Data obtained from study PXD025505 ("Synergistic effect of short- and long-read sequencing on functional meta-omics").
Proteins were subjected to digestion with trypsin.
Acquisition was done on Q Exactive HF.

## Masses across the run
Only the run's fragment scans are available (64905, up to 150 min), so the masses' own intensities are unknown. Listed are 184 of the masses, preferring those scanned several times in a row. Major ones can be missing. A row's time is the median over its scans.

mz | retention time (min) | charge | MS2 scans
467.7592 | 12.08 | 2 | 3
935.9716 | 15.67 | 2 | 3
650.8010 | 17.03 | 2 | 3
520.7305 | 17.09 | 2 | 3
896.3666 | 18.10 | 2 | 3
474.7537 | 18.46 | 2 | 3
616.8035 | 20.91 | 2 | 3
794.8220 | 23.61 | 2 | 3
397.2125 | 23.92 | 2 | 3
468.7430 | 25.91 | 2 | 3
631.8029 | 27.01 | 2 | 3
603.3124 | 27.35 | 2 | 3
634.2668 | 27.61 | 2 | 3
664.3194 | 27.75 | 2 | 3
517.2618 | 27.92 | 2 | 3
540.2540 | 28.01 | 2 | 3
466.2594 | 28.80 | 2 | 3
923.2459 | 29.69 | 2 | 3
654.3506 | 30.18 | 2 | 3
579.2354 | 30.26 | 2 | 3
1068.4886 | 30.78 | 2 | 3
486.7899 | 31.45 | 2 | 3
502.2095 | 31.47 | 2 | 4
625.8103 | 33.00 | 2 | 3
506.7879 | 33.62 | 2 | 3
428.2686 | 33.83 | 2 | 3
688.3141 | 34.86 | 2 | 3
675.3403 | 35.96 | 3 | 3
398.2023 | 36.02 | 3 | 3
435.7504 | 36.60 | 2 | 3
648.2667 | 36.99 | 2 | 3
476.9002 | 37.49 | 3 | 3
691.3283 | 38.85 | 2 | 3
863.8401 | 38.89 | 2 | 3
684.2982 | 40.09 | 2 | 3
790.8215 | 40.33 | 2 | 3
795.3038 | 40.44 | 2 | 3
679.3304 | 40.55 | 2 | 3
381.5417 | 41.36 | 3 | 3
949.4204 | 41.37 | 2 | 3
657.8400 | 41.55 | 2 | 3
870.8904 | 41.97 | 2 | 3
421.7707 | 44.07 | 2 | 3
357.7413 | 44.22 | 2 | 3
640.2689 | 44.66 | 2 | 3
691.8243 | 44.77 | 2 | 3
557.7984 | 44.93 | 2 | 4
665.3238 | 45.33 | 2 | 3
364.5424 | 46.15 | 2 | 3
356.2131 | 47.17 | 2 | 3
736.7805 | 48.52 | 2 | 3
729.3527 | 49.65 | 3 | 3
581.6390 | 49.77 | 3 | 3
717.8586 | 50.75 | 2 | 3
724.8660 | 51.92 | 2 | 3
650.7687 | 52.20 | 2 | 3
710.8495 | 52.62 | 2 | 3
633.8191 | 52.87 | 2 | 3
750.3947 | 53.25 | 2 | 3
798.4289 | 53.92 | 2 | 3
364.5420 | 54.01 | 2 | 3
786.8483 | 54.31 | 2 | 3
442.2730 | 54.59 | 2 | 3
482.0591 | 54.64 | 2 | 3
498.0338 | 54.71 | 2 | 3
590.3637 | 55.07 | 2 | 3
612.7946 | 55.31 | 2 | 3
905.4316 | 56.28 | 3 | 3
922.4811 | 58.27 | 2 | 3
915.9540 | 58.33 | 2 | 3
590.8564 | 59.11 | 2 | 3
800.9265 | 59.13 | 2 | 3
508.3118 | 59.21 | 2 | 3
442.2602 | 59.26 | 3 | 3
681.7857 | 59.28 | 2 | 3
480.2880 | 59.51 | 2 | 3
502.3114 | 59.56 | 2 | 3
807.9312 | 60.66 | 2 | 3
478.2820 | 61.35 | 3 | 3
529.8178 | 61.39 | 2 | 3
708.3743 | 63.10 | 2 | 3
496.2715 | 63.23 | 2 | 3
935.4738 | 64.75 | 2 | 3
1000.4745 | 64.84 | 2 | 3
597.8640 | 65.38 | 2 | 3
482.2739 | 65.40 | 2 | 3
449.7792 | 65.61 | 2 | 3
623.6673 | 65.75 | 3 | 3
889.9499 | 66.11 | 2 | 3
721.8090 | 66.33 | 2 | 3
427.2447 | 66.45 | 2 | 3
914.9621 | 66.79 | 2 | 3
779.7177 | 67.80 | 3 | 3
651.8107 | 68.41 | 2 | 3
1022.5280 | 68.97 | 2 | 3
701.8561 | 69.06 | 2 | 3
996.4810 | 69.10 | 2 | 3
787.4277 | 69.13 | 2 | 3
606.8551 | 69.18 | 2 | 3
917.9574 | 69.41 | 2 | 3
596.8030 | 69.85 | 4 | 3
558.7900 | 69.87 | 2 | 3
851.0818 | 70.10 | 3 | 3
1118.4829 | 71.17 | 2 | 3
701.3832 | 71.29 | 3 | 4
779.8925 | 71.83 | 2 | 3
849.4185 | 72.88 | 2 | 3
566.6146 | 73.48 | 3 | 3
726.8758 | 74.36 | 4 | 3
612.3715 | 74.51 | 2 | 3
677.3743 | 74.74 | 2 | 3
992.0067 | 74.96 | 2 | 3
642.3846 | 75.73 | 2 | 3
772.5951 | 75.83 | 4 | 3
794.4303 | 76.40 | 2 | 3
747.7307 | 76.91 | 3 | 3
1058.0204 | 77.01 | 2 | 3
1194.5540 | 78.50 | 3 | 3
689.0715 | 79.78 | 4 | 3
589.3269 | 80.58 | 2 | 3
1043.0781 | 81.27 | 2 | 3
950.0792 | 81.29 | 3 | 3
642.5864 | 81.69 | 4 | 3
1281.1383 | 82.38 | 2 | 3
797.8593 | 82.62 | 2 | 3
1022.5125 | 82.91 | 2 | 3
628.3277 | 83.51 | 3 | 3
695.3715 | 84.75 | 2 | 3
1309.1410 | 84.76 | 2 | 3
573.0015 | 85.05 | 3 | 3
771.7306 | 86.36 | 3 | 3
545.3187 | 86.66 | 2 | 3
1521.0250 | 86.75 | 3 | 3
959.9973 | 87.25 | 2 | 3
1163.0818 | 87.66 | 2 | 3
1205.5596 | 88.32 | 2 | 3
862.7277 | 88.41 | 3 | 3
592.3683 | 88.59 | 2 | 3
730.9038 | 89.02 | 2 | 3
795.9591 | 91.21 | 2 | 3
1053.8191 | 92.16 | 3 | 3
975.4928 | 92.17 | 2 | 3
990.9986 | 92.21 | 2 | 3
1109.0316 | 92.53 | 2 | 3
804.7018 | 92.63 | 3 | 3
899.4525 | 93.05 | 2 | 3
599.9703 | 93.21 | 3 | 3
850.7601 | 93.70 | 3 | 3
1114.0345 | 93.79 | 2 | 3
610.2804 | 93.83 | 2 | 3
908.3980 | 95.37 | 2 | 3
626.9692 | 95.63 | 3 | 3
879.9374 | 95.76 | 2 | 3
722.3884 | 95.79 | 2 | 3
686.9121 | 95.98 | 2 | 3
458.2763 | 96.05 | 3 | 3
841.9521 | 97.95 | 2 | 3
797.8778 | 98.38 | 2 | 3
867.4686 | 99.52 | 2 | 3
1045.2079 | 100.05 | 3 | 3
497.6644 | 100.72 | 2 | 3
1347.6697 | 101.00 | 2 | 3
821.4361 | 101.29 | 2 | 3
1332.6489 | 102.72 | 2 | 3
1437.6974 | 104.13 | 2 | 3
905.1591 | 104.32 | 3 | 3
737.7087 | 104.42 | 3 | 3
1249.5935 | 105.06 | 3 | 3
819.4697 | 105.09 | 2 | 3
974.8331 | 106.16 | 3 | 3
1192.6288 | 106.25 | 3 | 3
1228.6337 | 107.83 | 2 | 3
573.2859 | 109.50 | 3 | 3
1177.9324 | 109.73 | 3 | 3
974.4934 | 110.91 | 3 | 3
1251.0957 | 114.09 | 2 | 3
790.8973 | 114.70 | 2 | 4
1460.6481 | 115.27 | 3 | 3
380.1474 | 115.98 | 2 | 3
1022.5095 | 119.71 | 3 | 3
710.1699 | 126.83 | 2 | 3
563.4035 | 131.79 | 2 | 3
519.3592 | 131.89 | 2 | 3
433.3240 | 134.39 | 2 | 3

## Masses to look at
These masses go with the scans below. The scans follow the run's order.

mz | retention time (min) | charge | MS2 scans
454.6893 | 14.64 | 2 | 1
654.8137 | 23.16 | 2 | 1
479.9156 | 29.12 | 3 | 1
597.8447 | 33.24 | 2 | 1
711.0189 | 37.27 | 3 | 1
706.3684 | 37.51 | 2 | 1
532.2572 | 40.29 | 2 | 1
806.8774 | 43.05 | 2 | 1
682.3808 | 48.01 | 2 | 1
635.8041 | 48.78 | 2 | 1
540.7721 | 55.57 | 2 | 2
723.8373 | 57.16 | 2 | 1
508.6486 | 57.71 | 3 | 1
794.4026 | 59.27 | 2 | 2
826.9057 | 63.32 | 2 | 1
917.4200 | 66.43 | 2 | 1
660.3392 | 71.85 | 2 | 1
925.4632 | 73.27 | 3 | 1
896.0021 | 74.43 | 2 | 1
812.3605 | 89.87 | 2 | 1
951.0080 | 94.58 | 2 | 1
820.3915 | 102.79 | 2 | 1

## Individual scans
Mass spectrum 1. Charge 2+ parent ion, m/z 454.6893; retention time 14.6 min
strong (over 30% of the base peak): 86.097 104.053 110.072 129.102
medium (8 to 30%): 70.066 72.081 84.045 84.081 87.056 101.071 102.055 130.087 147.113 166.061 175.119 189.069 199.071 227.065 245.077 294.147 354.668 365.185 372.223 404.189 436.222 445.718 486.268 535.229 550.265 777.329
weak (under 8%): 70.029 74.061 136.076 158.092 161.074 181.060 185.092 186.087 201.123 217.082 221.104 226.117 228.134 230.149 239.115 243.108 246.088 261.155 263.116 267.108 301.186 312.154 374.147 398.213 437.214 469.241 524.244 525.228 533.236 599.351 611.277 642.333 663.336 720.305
Top hit: MGGQMGGDR [0.99]
Interpreted peaks: 175.119 is y1; 404.189 is y4; 535.229 is y5; 720.305 is y7; 777.329 is y8; 189.069 is b2; 246.088 is b3; 374.147 is b4; 158.092 is y1-NH3; 161.074 is a2; 243.108 is internal GGQ; 84.045 is imm Q-NH3; 101.071 is imm Q; 104.053 is imm M

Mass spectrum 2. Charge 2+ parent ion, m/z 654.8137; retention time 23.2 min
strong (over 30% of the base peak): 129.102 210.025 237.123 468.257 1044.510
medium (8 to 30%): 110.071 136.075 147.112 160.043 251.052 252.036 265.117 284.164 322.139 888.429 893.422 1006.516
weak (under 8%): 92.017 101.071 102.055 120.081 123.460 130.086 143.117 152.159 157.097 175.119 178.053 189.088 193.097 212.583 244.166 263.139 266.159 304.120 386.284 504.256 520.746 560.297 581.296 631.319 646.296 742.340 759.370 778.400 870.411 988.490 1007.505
Top hit: TYGVEQYPSHK [0.99]
Interpreted peaks: 147.112 is y1; 468.257 is y4; 631.319 is y5; 759.370 is y6; 888.429 is y7; 1044.510 is y9; 265.117 is b2; 322.139 is b3; 129.102 is y1-H2O; 130.086 is y1-NH3; 266.159 is y2-H2O; 870.411 is y7-H2O; 237.123 is a2; 646.296 is parent-NH3^2; 157.097 is internal GV; 101.071 is imm Q; 102.055 is imm E; 110.071 is imm H; 136.075 is imm Y

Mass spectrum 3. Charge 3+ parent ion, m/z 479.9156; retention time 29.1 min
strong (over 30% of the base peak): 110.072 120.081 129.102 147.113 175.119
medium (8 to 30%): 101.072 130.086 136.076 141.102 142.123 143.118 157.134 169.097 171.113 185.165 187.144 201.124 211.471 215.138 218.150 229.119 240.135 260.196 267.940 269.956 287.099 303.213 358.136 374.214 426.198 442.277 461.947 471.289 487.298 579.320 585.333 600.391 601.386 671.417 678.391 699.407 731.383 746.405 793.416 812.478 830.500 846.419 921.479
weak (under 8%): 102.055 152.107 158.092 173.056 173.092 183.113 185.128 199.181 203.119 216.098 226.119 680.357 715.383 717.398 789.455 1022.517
Top hit: LTNSTQDVFEKR [0.99]
Interpreted peaks: 175.119 is y1; 303.213 is y2; 579.320 is y4; 678.391 is y5; 793.416 is y6; 921.479 is y7; 1022.517 is y8; 215.138 is b2; 158.092 is y1-NH3; 187.144 is a2; 101.072 is imm Q; 102.055 is imm E; 120.081 is imm F

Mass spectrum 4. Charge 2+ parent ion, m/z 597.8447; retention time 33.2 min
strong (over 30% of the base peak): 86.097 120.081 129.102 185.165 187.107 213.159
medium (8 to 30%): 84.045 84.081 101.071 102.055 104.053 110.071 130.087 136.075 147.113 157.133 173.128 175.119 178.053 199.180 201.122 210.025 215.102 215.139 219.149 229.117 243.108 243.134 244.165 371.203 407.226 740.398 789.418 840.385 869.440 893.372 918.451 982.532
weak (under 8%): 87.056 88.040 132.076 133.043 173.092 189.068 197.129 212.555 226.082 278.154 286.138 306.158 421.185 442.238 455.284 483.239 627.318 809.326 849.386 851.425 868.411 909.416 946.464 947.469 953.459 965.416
Top hit: VIIELNAAHSK [0.99]
Interpreted peaks: 147.113 is y1; 371.203 is y3; 442.238 is y4; 627.318 is y6; 740.398 is y7; 869.440 is y8; 982.532 is y9; 213.159 is b2; 455.284 is b4; 129.102 is y1-H2O; 130.087 is y1-NH3; 851.425 is y8-H2O; 185.165 is a2; 84.045 is imm E-H2O; 84.081 is imm K-NH3; 86.097 is imm L/I; 87.056 is imm N; 102.055 is imm E; 110.071 is imm H

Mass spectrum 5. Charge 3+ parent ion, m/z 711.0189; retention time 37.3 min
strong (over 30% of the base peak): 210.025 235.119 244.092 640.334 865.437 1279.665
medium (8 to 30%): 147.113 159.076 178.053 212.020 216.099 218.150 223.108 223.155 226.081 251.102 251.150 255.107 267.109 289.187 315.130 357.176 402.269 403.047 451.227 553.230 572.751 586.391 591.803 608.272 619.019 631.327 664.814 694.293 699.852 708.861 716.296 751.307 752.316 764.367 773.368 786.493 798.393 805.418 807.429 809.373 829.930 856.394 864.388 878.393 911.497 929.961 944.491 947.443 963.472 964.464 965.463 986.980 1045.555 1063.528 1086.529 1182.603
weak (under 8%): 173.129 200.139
Top hit: GTNEALEHPHTGGEDALLAAK [0.99]
Interpreted peaks: 147.113 is y1; 218.150 is y2; 289.187 is y3; 402.269 is y4; 586.391 is y6; 944.491 is y10; 1045.555 is y11; 1182.603 is y12; 591.803 is y12^2; 1279.665 is y13; 640.334 is y13^2; 708.861 is y14^2; 829.930 is y16^2; 865.437 is y17^2; 929.961 is y18^2; 986.980 is y19^2; 159.076 is b2; 200.139 is y2-H2O; 631.327 is y13-H2O^2; 699.852 is y14-H2O^2; 764.367 is y15-H2O^2; 255.107 is b3-H2O; 856.394 is b17-H2O^2; 216.099 is internal TGG; 226.081 is internal GGE-H2O; 244.092 is internal GGE; 315.130 is internal NEA; 451.227 is internal ALEH

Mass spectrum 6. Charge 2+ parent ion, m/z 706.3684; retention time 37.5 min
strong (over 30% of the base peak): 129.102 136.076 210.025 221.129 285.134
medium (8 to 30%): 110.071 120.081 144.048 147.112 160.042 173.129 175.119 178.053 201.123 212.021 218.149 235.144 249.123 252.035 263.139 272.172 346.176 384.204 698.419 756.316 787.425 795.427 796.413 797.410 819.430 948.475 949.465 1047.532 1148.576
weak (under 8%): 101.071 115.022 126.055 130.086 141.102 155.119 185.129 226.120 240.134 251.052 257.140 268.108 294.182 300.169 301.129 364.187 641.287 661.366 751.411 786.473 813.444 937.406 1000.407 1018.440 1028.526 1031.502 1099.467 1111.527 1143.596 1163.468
Top hit: FHVSQDPNGVLAK [0.85]
Interpreted peaks: 147.112 is y1; 218.149 is y2; 698.419 is y7; 813.444 is y8; 1028.526 is y10; 285.134 is b2; 384.204 is b3; 129.102 is y1-H2O; 130.086 is y1-NH3; 201.123 is y2-NH3; 795.427 is y8-H2O; 796.413 is y8-NH3; 257.140 is a2; 101.071 is imm Q; 110.071 is imm H; 120.081 is imm F
Apparently also in the isolation window: VYTVEGTSATAVGR/2 at m/z 705.87, with 175.119 is y1; 263.139 is b2; 364.187 is b3; 661.366 is y7; 819.430 is y9; 948.475 is y10

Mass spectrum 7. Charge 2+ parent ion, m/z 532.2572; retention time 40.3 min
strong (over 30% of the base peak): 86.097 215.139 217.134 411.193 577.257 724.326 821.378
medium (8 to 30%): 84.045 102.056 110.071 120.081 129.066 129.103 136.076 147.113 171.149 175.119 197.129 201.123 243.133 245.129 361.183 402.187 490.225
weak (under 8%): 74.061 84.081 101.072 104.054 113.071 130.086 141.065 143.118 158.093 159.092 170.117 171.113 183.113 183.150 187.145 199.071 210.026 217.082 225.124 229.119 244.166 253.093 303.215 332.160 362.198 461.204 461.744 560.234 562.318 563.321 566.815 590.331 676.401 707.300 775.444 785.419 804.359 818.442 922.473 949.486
Top hit: EIPFSEGER [0.99]
Interpreted peaks: 175.119 is y1; 361.183 is y3; 490.225 is y4; 577.257 is y5; 724.326 is y6; 821.378 is y7; 411.193 is y7^2; 243.133 is b2; 158.093 is y1-NH3; 560.234 is y5-NH3; 707.300 is y6-NH3; 804.359 is y7-NH3; 402.187 is y7-H2O^2; 225.124 is b2-H2O; 102.056 is a1; 215.139 is a2; 199.071 is internal SE-H2O; 217.082 is internal SE; 217.134 is internal PF-CO; 245.129 is internal PF; 332.160 is internal PFS; 461.204 is internal PFSE; 84.045 is imm E-H2O; 86.097 is imm L/I; 120.081 is imm F

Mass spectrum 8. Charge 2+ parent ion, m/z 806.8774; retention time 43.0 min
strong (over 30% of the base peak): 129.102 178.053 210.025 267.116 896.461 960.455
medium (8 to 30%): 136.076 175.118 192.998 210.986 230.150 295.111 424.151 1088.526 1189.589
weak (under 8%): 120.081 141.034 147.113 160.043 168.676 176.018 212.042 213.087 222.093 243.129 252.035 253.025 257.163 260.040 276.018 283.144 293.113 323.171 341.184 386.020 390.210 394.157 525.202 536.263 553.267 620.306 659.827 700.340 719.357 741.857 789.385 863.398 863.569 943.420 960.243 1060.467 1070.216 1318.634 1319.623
Top hit: MYETKPYFYGTGR [0.99]
Interpreted peaks: 175.118 is y1; 390.210 is y4; 553.267 is y5; 700.340 is y6; 863.398 is y7; 960.455 is y8; 1189.589 is y10; 1318.634 is y11; 659.827 is y11^2; 295.111 is b2; 424.151 is b3; 525.202 is b4; 1060.467 is b8; 943.420 is y8-NH3; 536.263 is y9-NH3^2; 267.116 is a2; 230.150 is internal TK; 293.113 is internal YE; 394.157 is internal YET; 120.081 is imm F; 136.076 is imm Y

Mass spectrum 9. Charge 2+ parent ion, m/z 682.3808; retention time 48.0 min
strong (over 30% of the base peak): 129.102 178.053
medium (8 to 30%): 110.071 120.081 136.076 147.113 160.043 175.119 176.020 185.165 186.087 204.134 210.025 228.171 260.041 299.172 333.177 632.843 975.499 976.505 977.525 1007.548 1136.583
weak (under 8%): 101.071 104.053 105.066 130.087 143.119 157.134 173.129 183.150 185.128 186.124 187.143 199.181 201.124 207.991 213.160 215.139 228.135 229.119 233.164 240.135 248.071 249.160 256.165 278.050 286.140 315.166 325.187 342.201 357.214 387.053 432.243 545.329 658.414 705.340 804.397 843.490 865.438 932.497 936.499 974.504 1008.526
Top hit: VKEAYDLLVEGK [0.99]
Interpreted peaks: 147.113 is y1; 204.134 is y2; 333.177 is y3; 432.243 is y4; 545.329 is y5; 658.414 is y6; 936.499 is y8; 1007.548 is y9; 1136.583 is y10; 632.843 is y11^2; 228.171 is b2; 357.214 is b3; 129.102 is y1-H2O; 130.087 is y1-NH3; 186.124 is y2-H2O; 315.166 is y3-H2O; 286.140 is internal VEG; 342.201 is internal DLL; 136.076 is imm Y

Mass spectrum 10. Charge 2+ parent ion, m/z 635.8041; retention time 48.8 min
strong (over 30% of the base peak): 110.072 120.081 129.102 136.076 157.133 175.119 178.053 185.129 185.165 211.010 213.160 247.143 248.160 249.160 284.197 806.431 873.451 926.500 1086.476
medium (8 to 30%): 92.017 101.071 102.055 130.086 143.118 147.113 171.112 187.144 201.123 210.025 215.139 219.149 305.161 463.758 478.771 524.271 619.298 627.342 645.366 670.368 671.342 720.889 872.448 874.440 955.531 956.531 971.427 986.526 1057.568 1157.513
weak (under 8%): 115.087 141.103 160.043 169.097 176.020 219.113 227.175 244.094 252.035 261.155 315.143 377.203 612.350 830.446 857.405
Top hit: IADNGEFFETK [0.99]
Interpreted peaks: 147.113 is y1; 248.160 is y2; 377.203 is y3; 524.271 is y4; 671.342 is y5; 857.405 is y7; 1086.476 is y9; 1157.513 is y10; 185.129 is b2; 129.102 is y1-H2O; 130.086 is y1-NH3; 157.133 is a2; 102.055 is imm E; 120.081 is imm F

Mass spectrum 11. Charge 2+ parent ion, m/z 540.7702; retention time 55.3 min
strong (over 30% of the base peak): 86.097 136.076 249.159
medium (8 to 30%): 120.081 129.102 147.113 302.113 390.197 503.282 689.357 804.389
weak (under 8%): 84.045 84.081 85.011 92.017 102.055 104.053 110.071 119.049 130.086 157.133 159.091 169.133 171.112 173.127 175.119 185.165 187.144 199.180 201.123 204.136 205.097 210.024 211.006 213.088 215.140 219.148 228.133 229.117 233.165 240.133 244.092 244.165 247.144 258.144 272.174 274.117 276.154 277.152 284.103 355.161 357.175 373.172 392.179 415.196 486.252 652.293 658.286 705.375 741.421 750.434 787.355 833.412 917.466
Top hit: YIDWINEK [0.99]
Interpreted peaks: 147.113 is y1; 276.154 is y2; 390.197 is y3; 503.282 is y4; 689.357 is y5; 804.389 is y6; 917.466 is y7; 277.152 is b2; 392.179 is b3; 129.102 is y1-H2O; 130.086 is y1-NH3; 258.144 is y2-H2O; 373.172 is y3-NH3; 486.252 is y4-NH3; 787.355 is y6-NH3; 249.159 is a2; 201.123 is internal ID-CO; 228.133 is internal IN; 229.117 is internal ID; 244.092 is internal NE; 274.117 is internal DW-CO; 302.113 is internal DW; 357.175 is internal INE; 415.196 is internal IDW; 84.045 is imm E-H2O; 84.081 is imm K-NH3; 86.097 is imm L/I; 102.055 is imm E; 136.076 is imm Y; 159.091 is imm W

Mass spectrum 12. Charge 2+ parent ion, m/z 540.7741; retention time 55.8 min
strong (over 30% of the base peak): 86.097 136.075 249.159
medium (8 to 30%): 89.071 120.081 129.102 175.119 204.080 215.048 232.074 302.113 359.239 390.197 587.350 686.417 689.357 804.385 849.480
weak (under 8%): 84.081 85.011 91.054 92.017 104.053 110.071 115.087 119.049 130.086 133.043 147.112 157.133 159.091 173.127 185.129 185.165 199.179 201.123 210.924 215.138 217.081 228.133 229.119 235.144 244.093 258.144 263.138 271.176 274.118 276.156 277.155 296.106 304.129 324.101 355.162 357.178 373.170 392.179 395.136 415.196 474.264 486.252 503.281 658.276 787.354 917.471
The same precursor as scan 11. Recurring here: that scan's b3, y1, y2, y3, y4, y5, y6 and y7.
Top hit: YIDWINEK [0.99]
Interpreted peaks: 147.112 is y1; 276.156 is y2; 390.197 is y3; 503.281 is y4; 689.357 is y5; 804.385 is y6; 917.471 is y7; 277.155 is b2; 392.179 is b3; 129.102 is y1-H2O; 130.086 is y1-NH3; 258.144 is y2-H2O; 373.170 is y3-NH3; 486.252 is y4-NH3; 787.354 is y6-NH3; 249.159 is a2; 201.123 is internal ID-CO; 228.133 is internal IN; 229.119 is internal ID; 244.093 is internal NE; 274.118 is internal DW-CO; 302.113 is internal DW; 357.178 is internal INE; 415.196 is internal IDW; 84.081 is imm K-NH3; 86.097 is imm L/I; 136.075 is imm Y; 159.091 is imm W

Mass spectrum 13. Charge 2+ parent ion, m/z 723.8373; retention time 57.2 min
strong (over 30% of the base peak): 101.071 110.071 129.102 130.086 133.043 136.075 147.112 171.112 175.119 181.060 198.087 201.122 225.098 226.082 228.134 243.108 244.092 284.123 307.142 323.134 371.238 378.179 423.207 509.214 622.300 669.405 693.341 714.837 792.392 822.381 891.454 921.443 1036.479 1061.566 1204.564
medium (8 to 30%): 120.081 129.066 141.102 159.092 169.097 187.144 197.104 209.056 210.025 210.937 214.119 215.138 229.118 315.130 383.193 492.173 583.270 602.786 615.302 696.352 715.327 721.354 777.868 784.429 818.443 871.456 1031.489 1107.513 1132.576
Top hit: QNPADVEALMAC[+57.0215]K [0.99]
Interpreted peaks: 147.112 is y1; 307.142 is y2; 378.179 is y3; 509.214 is y4; 622.300 is y5; 693.341 is y6; 822.381 is y7; 921.443 is y8; 1036.479 is y9; 1107.513 is y10; 1204.564 is y11; 602.786 is y11^2; 243.108 is b2; 129.102 is y1-H2O; 130.086 is y1-NH3; 225.098 is b2-H2O; 226.082 is b2-NH3; 323.134 is b3-NH3; 101.071 is a1; 714.837 is parent-H2O^2; 715.327 is parent-NH3^2; 141.102 is internal PA-CO; 169.097 is internal PA; 201.122 is internal VE-CO; 229.118 is internal VE; 284.123 is internal PAD; 383.193 is internal PADV; 583.270 is internal PADVEA; 133.043 is imm C(cam)

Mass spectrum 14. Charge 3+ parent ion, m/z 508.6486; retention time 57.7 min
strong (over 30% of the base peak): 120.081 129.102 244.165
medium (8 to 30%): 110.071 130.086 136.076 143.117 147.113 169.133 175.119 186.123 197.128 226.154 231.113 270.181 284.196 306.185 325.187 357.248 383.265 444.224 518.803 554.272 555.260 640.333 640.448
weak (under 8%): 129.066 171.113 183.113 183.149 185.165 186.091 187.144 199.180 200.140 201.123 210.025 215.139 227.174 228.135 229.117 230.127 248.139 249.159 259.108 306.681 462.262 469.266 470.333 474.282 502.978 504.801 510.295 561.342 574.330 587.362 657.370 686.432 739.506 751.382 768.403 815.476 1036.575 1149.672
Top hit: QFGKPVQVGIIIPK [0.99]
Interpreted peaks: 147.113 is y1; 244.165 is y2; 357.248 is y3; 470.333 is y4; 739.506 is y7; 657.370 is b6; 129.102 is y1-H2O; 130.086 is y1-NH3; 226.154 is y2-H2O; 259.108 is b2-NH3; 444.224 is b4-NH3; 768.403 is b7-NH3; 462.262 is b9-H2O^2; 518.803 is b10-H2O^2; 1149.672 is b11-H2O; 248.139 is a2; 502.978 is parent-NH3^3; 143.117 is internal GI-CO; 169.133 is internal PV-CO; 171.113 is internal GI; 186.123 is internal GK; 197.128 is internal PV; 199.180 is internal II-CO; 200.140 is internal VQ-CO; 227.174 is internal II; 228.135 is internal VQ; 270.181 is internal VGI; 284.196 is internal GII; 325.187 is internal PVQ; 383.265 is internal VGII; 120.081 is imm F

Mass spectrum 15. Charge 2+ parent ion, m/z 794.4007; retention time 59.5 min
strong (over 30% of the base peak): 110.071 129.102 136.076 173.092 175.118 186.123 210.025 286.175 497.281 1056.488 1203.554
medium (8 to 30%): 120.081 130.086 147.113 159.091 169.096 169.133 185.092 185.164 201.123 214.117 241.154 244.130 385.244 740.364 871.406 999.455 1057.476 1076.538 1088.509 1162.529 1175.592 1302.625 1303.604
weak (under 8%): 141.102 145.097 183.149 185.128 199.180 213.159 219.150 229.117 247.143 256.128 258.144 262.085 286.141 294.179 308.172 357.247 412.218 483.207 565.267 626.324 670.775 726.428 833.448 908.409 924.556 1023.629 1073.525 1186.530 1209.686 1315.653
Top hit: TALVFGQMNEPPGAR [0.99]
Interpreted peaks: 175.118 is y1; 497.281 is y5; 626.324 is y6; 740.364 is y7; 871.406 is y8; 1056.488 is y10; 1203.554 is y11; 1302.625 is y12; 173.092 is b2; 286.175 is b3; 385.244 is b4; 1186.530 is y11-NH3; 145.097 is a2; 357.247 is a4; 185.128 is internal AL; 185.164 is internal LV-CO; 213.159 is internal LV; 219.150 is internal VF-CO; 247.143 is internal VF; 120.081 is imm F

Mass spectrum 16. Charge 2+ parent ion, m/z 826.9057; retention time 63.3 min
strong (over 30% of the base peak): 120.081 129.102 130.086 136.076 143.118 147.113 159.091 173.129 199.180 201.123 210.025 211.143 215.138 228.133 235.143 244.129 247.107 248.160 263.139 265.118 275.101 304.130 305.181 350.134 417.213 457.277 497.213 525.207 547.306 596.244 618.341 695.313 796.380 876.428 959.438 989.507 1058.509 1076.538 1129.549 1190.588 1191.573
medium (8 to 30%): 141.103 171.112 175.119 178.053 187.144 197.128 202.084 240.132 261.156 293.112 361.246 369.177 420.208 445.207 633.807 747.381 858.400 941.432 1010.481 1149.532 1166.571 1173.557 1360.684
Top hit: EYGINSIEEAAEVTK [0.99]
Interpreted peaks: 147.113 is y1; 248.160 is y2; 547.306 is y5; 618.341 is y6; 747.381 is y7; 876.428 is y8; 989.507 is y9; 1076.538 is y10; 1190.588 is y11; 1360.684 is y13; 293.112 is b2; 350.134 is b3; 129.102 is y1-H2O; 130.086 is y1-NH3; 1173.557 is y11-NH3; 275.101 is b2-H2O; 445.207 is b4-H2O; 265.118 is a2; 136.076 is imm Y

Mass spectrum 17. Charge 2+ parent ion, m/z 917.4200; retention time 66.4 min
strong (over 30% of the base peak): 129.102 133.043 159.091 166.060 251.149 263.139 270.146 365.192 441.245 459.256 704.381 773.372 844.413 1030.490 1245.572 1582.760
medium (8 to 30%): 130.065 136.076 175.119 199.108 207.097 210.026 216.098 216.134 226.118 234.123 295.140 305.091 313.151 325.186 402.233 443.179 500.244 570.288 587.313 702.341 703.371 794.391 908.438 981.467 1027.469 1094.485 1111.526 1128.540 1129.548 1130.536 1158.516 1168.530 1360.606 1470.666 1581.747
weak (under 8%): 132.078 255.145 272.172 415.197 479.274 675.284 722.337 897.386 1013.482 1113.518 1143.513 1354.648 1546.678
Top hit: SSLWDSQWAADQGPTGK [0.99]
Interpreted peaks: 402.233 is y4; 459.256 is y5; 587.313 is y6; 702.341 is y7; 773.372 is y8; 844.413 is y9; 1030.490 is y10; 1245.572 is y12; 1360.606 is y13; 1546.678 is y14; 129.102 is y1-H2O; 441.245 is y5-H2O; 570.288 is y6-NH3; 270.146 is b3-H2O; 313.151 is internal GPTG; 415.197 is internal LWD; 159.091 is imm W

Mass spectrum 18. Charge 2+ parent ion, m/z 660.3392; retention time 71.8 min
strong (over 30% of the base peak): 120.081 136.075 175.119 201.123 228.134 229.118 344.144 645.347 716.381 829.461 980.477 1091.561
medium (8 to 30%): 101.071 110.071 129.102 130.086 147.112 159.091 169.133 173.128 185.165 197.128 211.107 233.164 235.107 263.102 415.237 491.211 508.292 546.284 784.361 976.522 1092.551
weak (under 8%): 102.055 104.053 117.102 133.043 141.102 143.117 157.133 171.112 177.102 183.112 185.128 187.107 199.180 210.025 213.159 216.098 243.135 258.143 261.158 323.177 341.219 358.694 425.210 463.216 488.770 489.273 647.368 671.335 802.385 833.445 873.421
Top hit: DIDFIAHSFVR [0.99]
Interpreted peaks: 175.119 is y1; 508.292 is y4; 645.347 is y5; 323.177 is y5^2; 716.381 is y6; 358.694 is y6^2; 829.461 is y7; 415.237 is y7^2; 976.522 is y8; 488.770 is y8^2; 1091.561 is y9; 546.284 is y9^2; 229.118 is b2; 344.144 is b3; 491.211 is b4; 211.107 is b2-H2O; 201.123 is a2; 463.216 is a4; 157.133 is internal IA-CO; 185.128 is internal IA; 233.164 is internal FI-CO; 235.107 is internal SF; 261.158 is internal FI; 263.102 is internal DF; 489.273 is internal IDFI; 110.071 is imm H; 120.081 is imm F

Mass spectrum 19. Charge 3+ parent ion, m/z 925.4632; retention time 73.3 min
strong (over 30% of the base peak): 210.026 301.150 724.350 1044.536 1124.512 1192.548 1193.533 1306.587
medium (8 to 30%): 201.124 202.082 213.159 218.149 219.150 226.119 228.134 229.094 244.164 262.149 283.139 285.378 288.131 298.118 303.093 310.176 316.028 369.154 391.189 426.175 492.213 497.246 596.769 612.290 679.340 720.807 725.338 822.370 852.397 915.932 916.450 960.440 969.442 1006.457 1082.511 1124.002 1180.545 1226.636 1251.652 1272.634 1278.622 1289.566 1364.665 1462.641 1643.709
Top hit: NSVILNNVYLGDNTHIENC[+57.0215]IVESR picked at isotope +1 [0.70]; NSVILN[+0.9840]NVYLGDNTHIENC[+57.0215]IVESR [0.10]; NSVILNN[+0.9840]VYLGDNTHIENC[+57.0215]IVESR [0.10]
Deamidation and a 13C precursor both add about 1 Da.
Interpreted peaks (first sequence): 262.149 is y2; 391.189 is y3; 1006.457 is y8; 679.340 is y11^2; 1643.709 is y14; 822.370 is y14^2; 960.440 is y16^2; 1124.002 is y19^2; 1180.545 is y20^2; 202.082 is b2; 301.150 is b3; 283.139 is b3-H2O; 1124.512 is y19^2 M+1

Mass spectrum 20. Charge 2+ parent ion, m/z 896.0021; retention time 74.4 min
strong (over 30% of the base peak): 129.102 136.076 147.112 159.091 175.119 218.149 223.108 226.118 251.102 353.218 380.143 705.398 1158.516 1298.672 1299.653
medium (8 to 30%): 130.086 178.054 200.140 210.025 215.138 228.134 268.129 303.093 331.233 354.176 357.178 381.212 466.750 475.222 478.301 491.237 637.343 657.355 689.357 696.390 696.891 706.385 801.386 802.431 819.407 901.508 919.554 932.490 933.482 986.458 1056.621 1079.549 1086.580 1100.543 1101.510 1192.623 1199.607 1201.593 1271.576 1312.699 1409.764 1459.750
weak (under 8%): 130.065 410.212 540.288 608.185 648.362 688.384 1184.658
Top hit: no peptide assigned

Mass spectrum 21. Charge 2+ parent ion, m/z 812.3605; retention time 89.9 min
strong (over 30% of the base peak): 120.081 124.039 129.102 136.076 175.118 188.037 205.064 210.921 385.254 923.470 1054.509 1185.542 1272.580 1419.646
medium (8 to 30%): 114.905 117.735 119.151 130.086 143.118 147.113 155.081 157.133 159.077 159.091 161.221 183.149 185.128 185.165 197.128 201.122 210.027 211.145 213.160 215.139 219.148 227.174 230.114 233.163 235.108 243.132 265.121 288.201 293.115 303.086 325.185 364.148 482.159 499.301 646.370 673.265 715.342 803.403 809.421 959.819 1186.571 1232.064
Top hit: no peptide assigned

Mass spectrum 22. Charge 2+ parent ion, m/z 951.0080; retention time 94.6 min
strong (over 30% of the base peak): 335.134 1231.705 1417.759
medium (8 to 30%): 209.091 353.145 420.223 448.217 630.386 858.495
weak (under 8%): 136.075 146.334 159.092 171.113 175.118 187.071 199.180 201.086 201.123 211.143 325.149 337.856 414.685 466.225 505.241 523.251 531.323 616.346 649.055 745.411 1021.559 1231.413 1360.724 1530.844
Top hit: EPGSLGEPLYLDVAATLR [0.99]
Interpreted peaks: 175.118 is y1; 531.323 is y5; 630.386 is y6; 745.411 is y7; 858.495 is y8; 1021.559 is y9; 1231.705 is y11; 616.346 is y11^2; 1360.724 is y12; 1417.759 is y13; 1530.844 is y14; 209.091 is b2-H2O; 353.145 is b4-H2O; 466.225 is b5-H2O; 523.251 is b6-H2O; 171.113 is internal LG; 187.071 is internal GE; 201.123 is internal SL; 211.143 is internal PL; 136.075 is imm Y

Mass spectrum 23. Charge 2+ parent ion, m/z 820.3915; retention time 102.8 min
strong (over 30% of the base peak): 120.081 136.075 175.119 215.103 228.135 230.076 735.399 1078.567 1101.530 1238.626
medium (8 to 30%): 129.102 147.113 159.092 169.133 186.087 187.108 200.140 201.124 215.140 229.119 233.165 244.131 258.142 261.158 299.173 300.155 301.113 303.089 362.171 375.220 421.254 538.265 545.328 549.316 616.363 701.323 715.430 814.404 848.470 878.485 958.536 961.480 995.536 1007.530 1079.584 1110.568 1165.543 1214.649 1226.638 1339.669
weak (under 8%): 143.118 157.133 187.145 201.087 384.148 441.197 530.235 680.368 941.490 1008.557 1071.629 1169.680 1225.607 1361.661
Top hit: DNATQDFLWQFVR [0.90]
Interpreted peaks: 175.119 is y1; 421.254 is y3; 549.316 is y4; 735.399 is y5; 848.470 is y6; 995.536 is y7; 1110.568 is y8; 1238.626 is y9; 1339.669 is y10; 230.076 is b2; 301.113 is b3; 384.148 is b4-H2O; 120.081 is imm F; 159.092 is imm W

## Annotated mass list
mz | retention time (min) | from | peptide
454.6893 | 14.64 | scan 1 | MGGQMGGDR
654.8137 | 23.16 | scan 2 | TYGVEQYPSHK
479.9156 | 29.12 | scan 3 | LTNSTQDVFEKR
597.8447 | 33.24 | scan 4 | VIIELNAAHSK
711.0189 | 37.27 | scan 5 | GTNEALEHPHTGGEDALLAAK
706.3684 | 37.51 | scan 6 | FHVSQDPNGVLAK
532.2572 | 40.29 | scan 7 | EIPFSEGER
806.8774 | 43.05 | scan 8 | MYETKPYFYGTGR
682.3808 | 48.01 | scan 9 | VKEAYDLLVEGK
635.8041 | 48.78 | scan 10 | IADNGEFFETK
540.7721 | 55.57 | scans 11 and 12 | YIDWINEK
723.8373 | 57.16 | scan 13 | QNPADVEALMAC[+57.0215]K
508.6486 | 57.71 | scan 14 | QFGKPVQVGIIIPK
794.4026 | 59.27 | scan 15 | TALVFGQMNEPPGAR
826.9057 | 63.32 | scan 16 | EYGINSIEEAAEVTK
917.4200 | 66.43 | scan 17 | SSLWDSQWAADQGPTGK
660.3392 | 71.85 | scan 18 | DIDFIAHSFVR
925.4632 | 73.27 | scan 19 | NSVILNNVYLGDNTHIENC[+57.0215]IVESR picked at isotope +1 (uncertain)
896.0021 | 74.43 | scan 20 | unassigned
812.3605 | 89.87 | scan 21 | unassigned
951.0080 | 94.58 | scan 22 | EPGSLGEPLYLDVAATLR
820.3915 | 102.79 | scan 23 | DNATQDFLWQFVR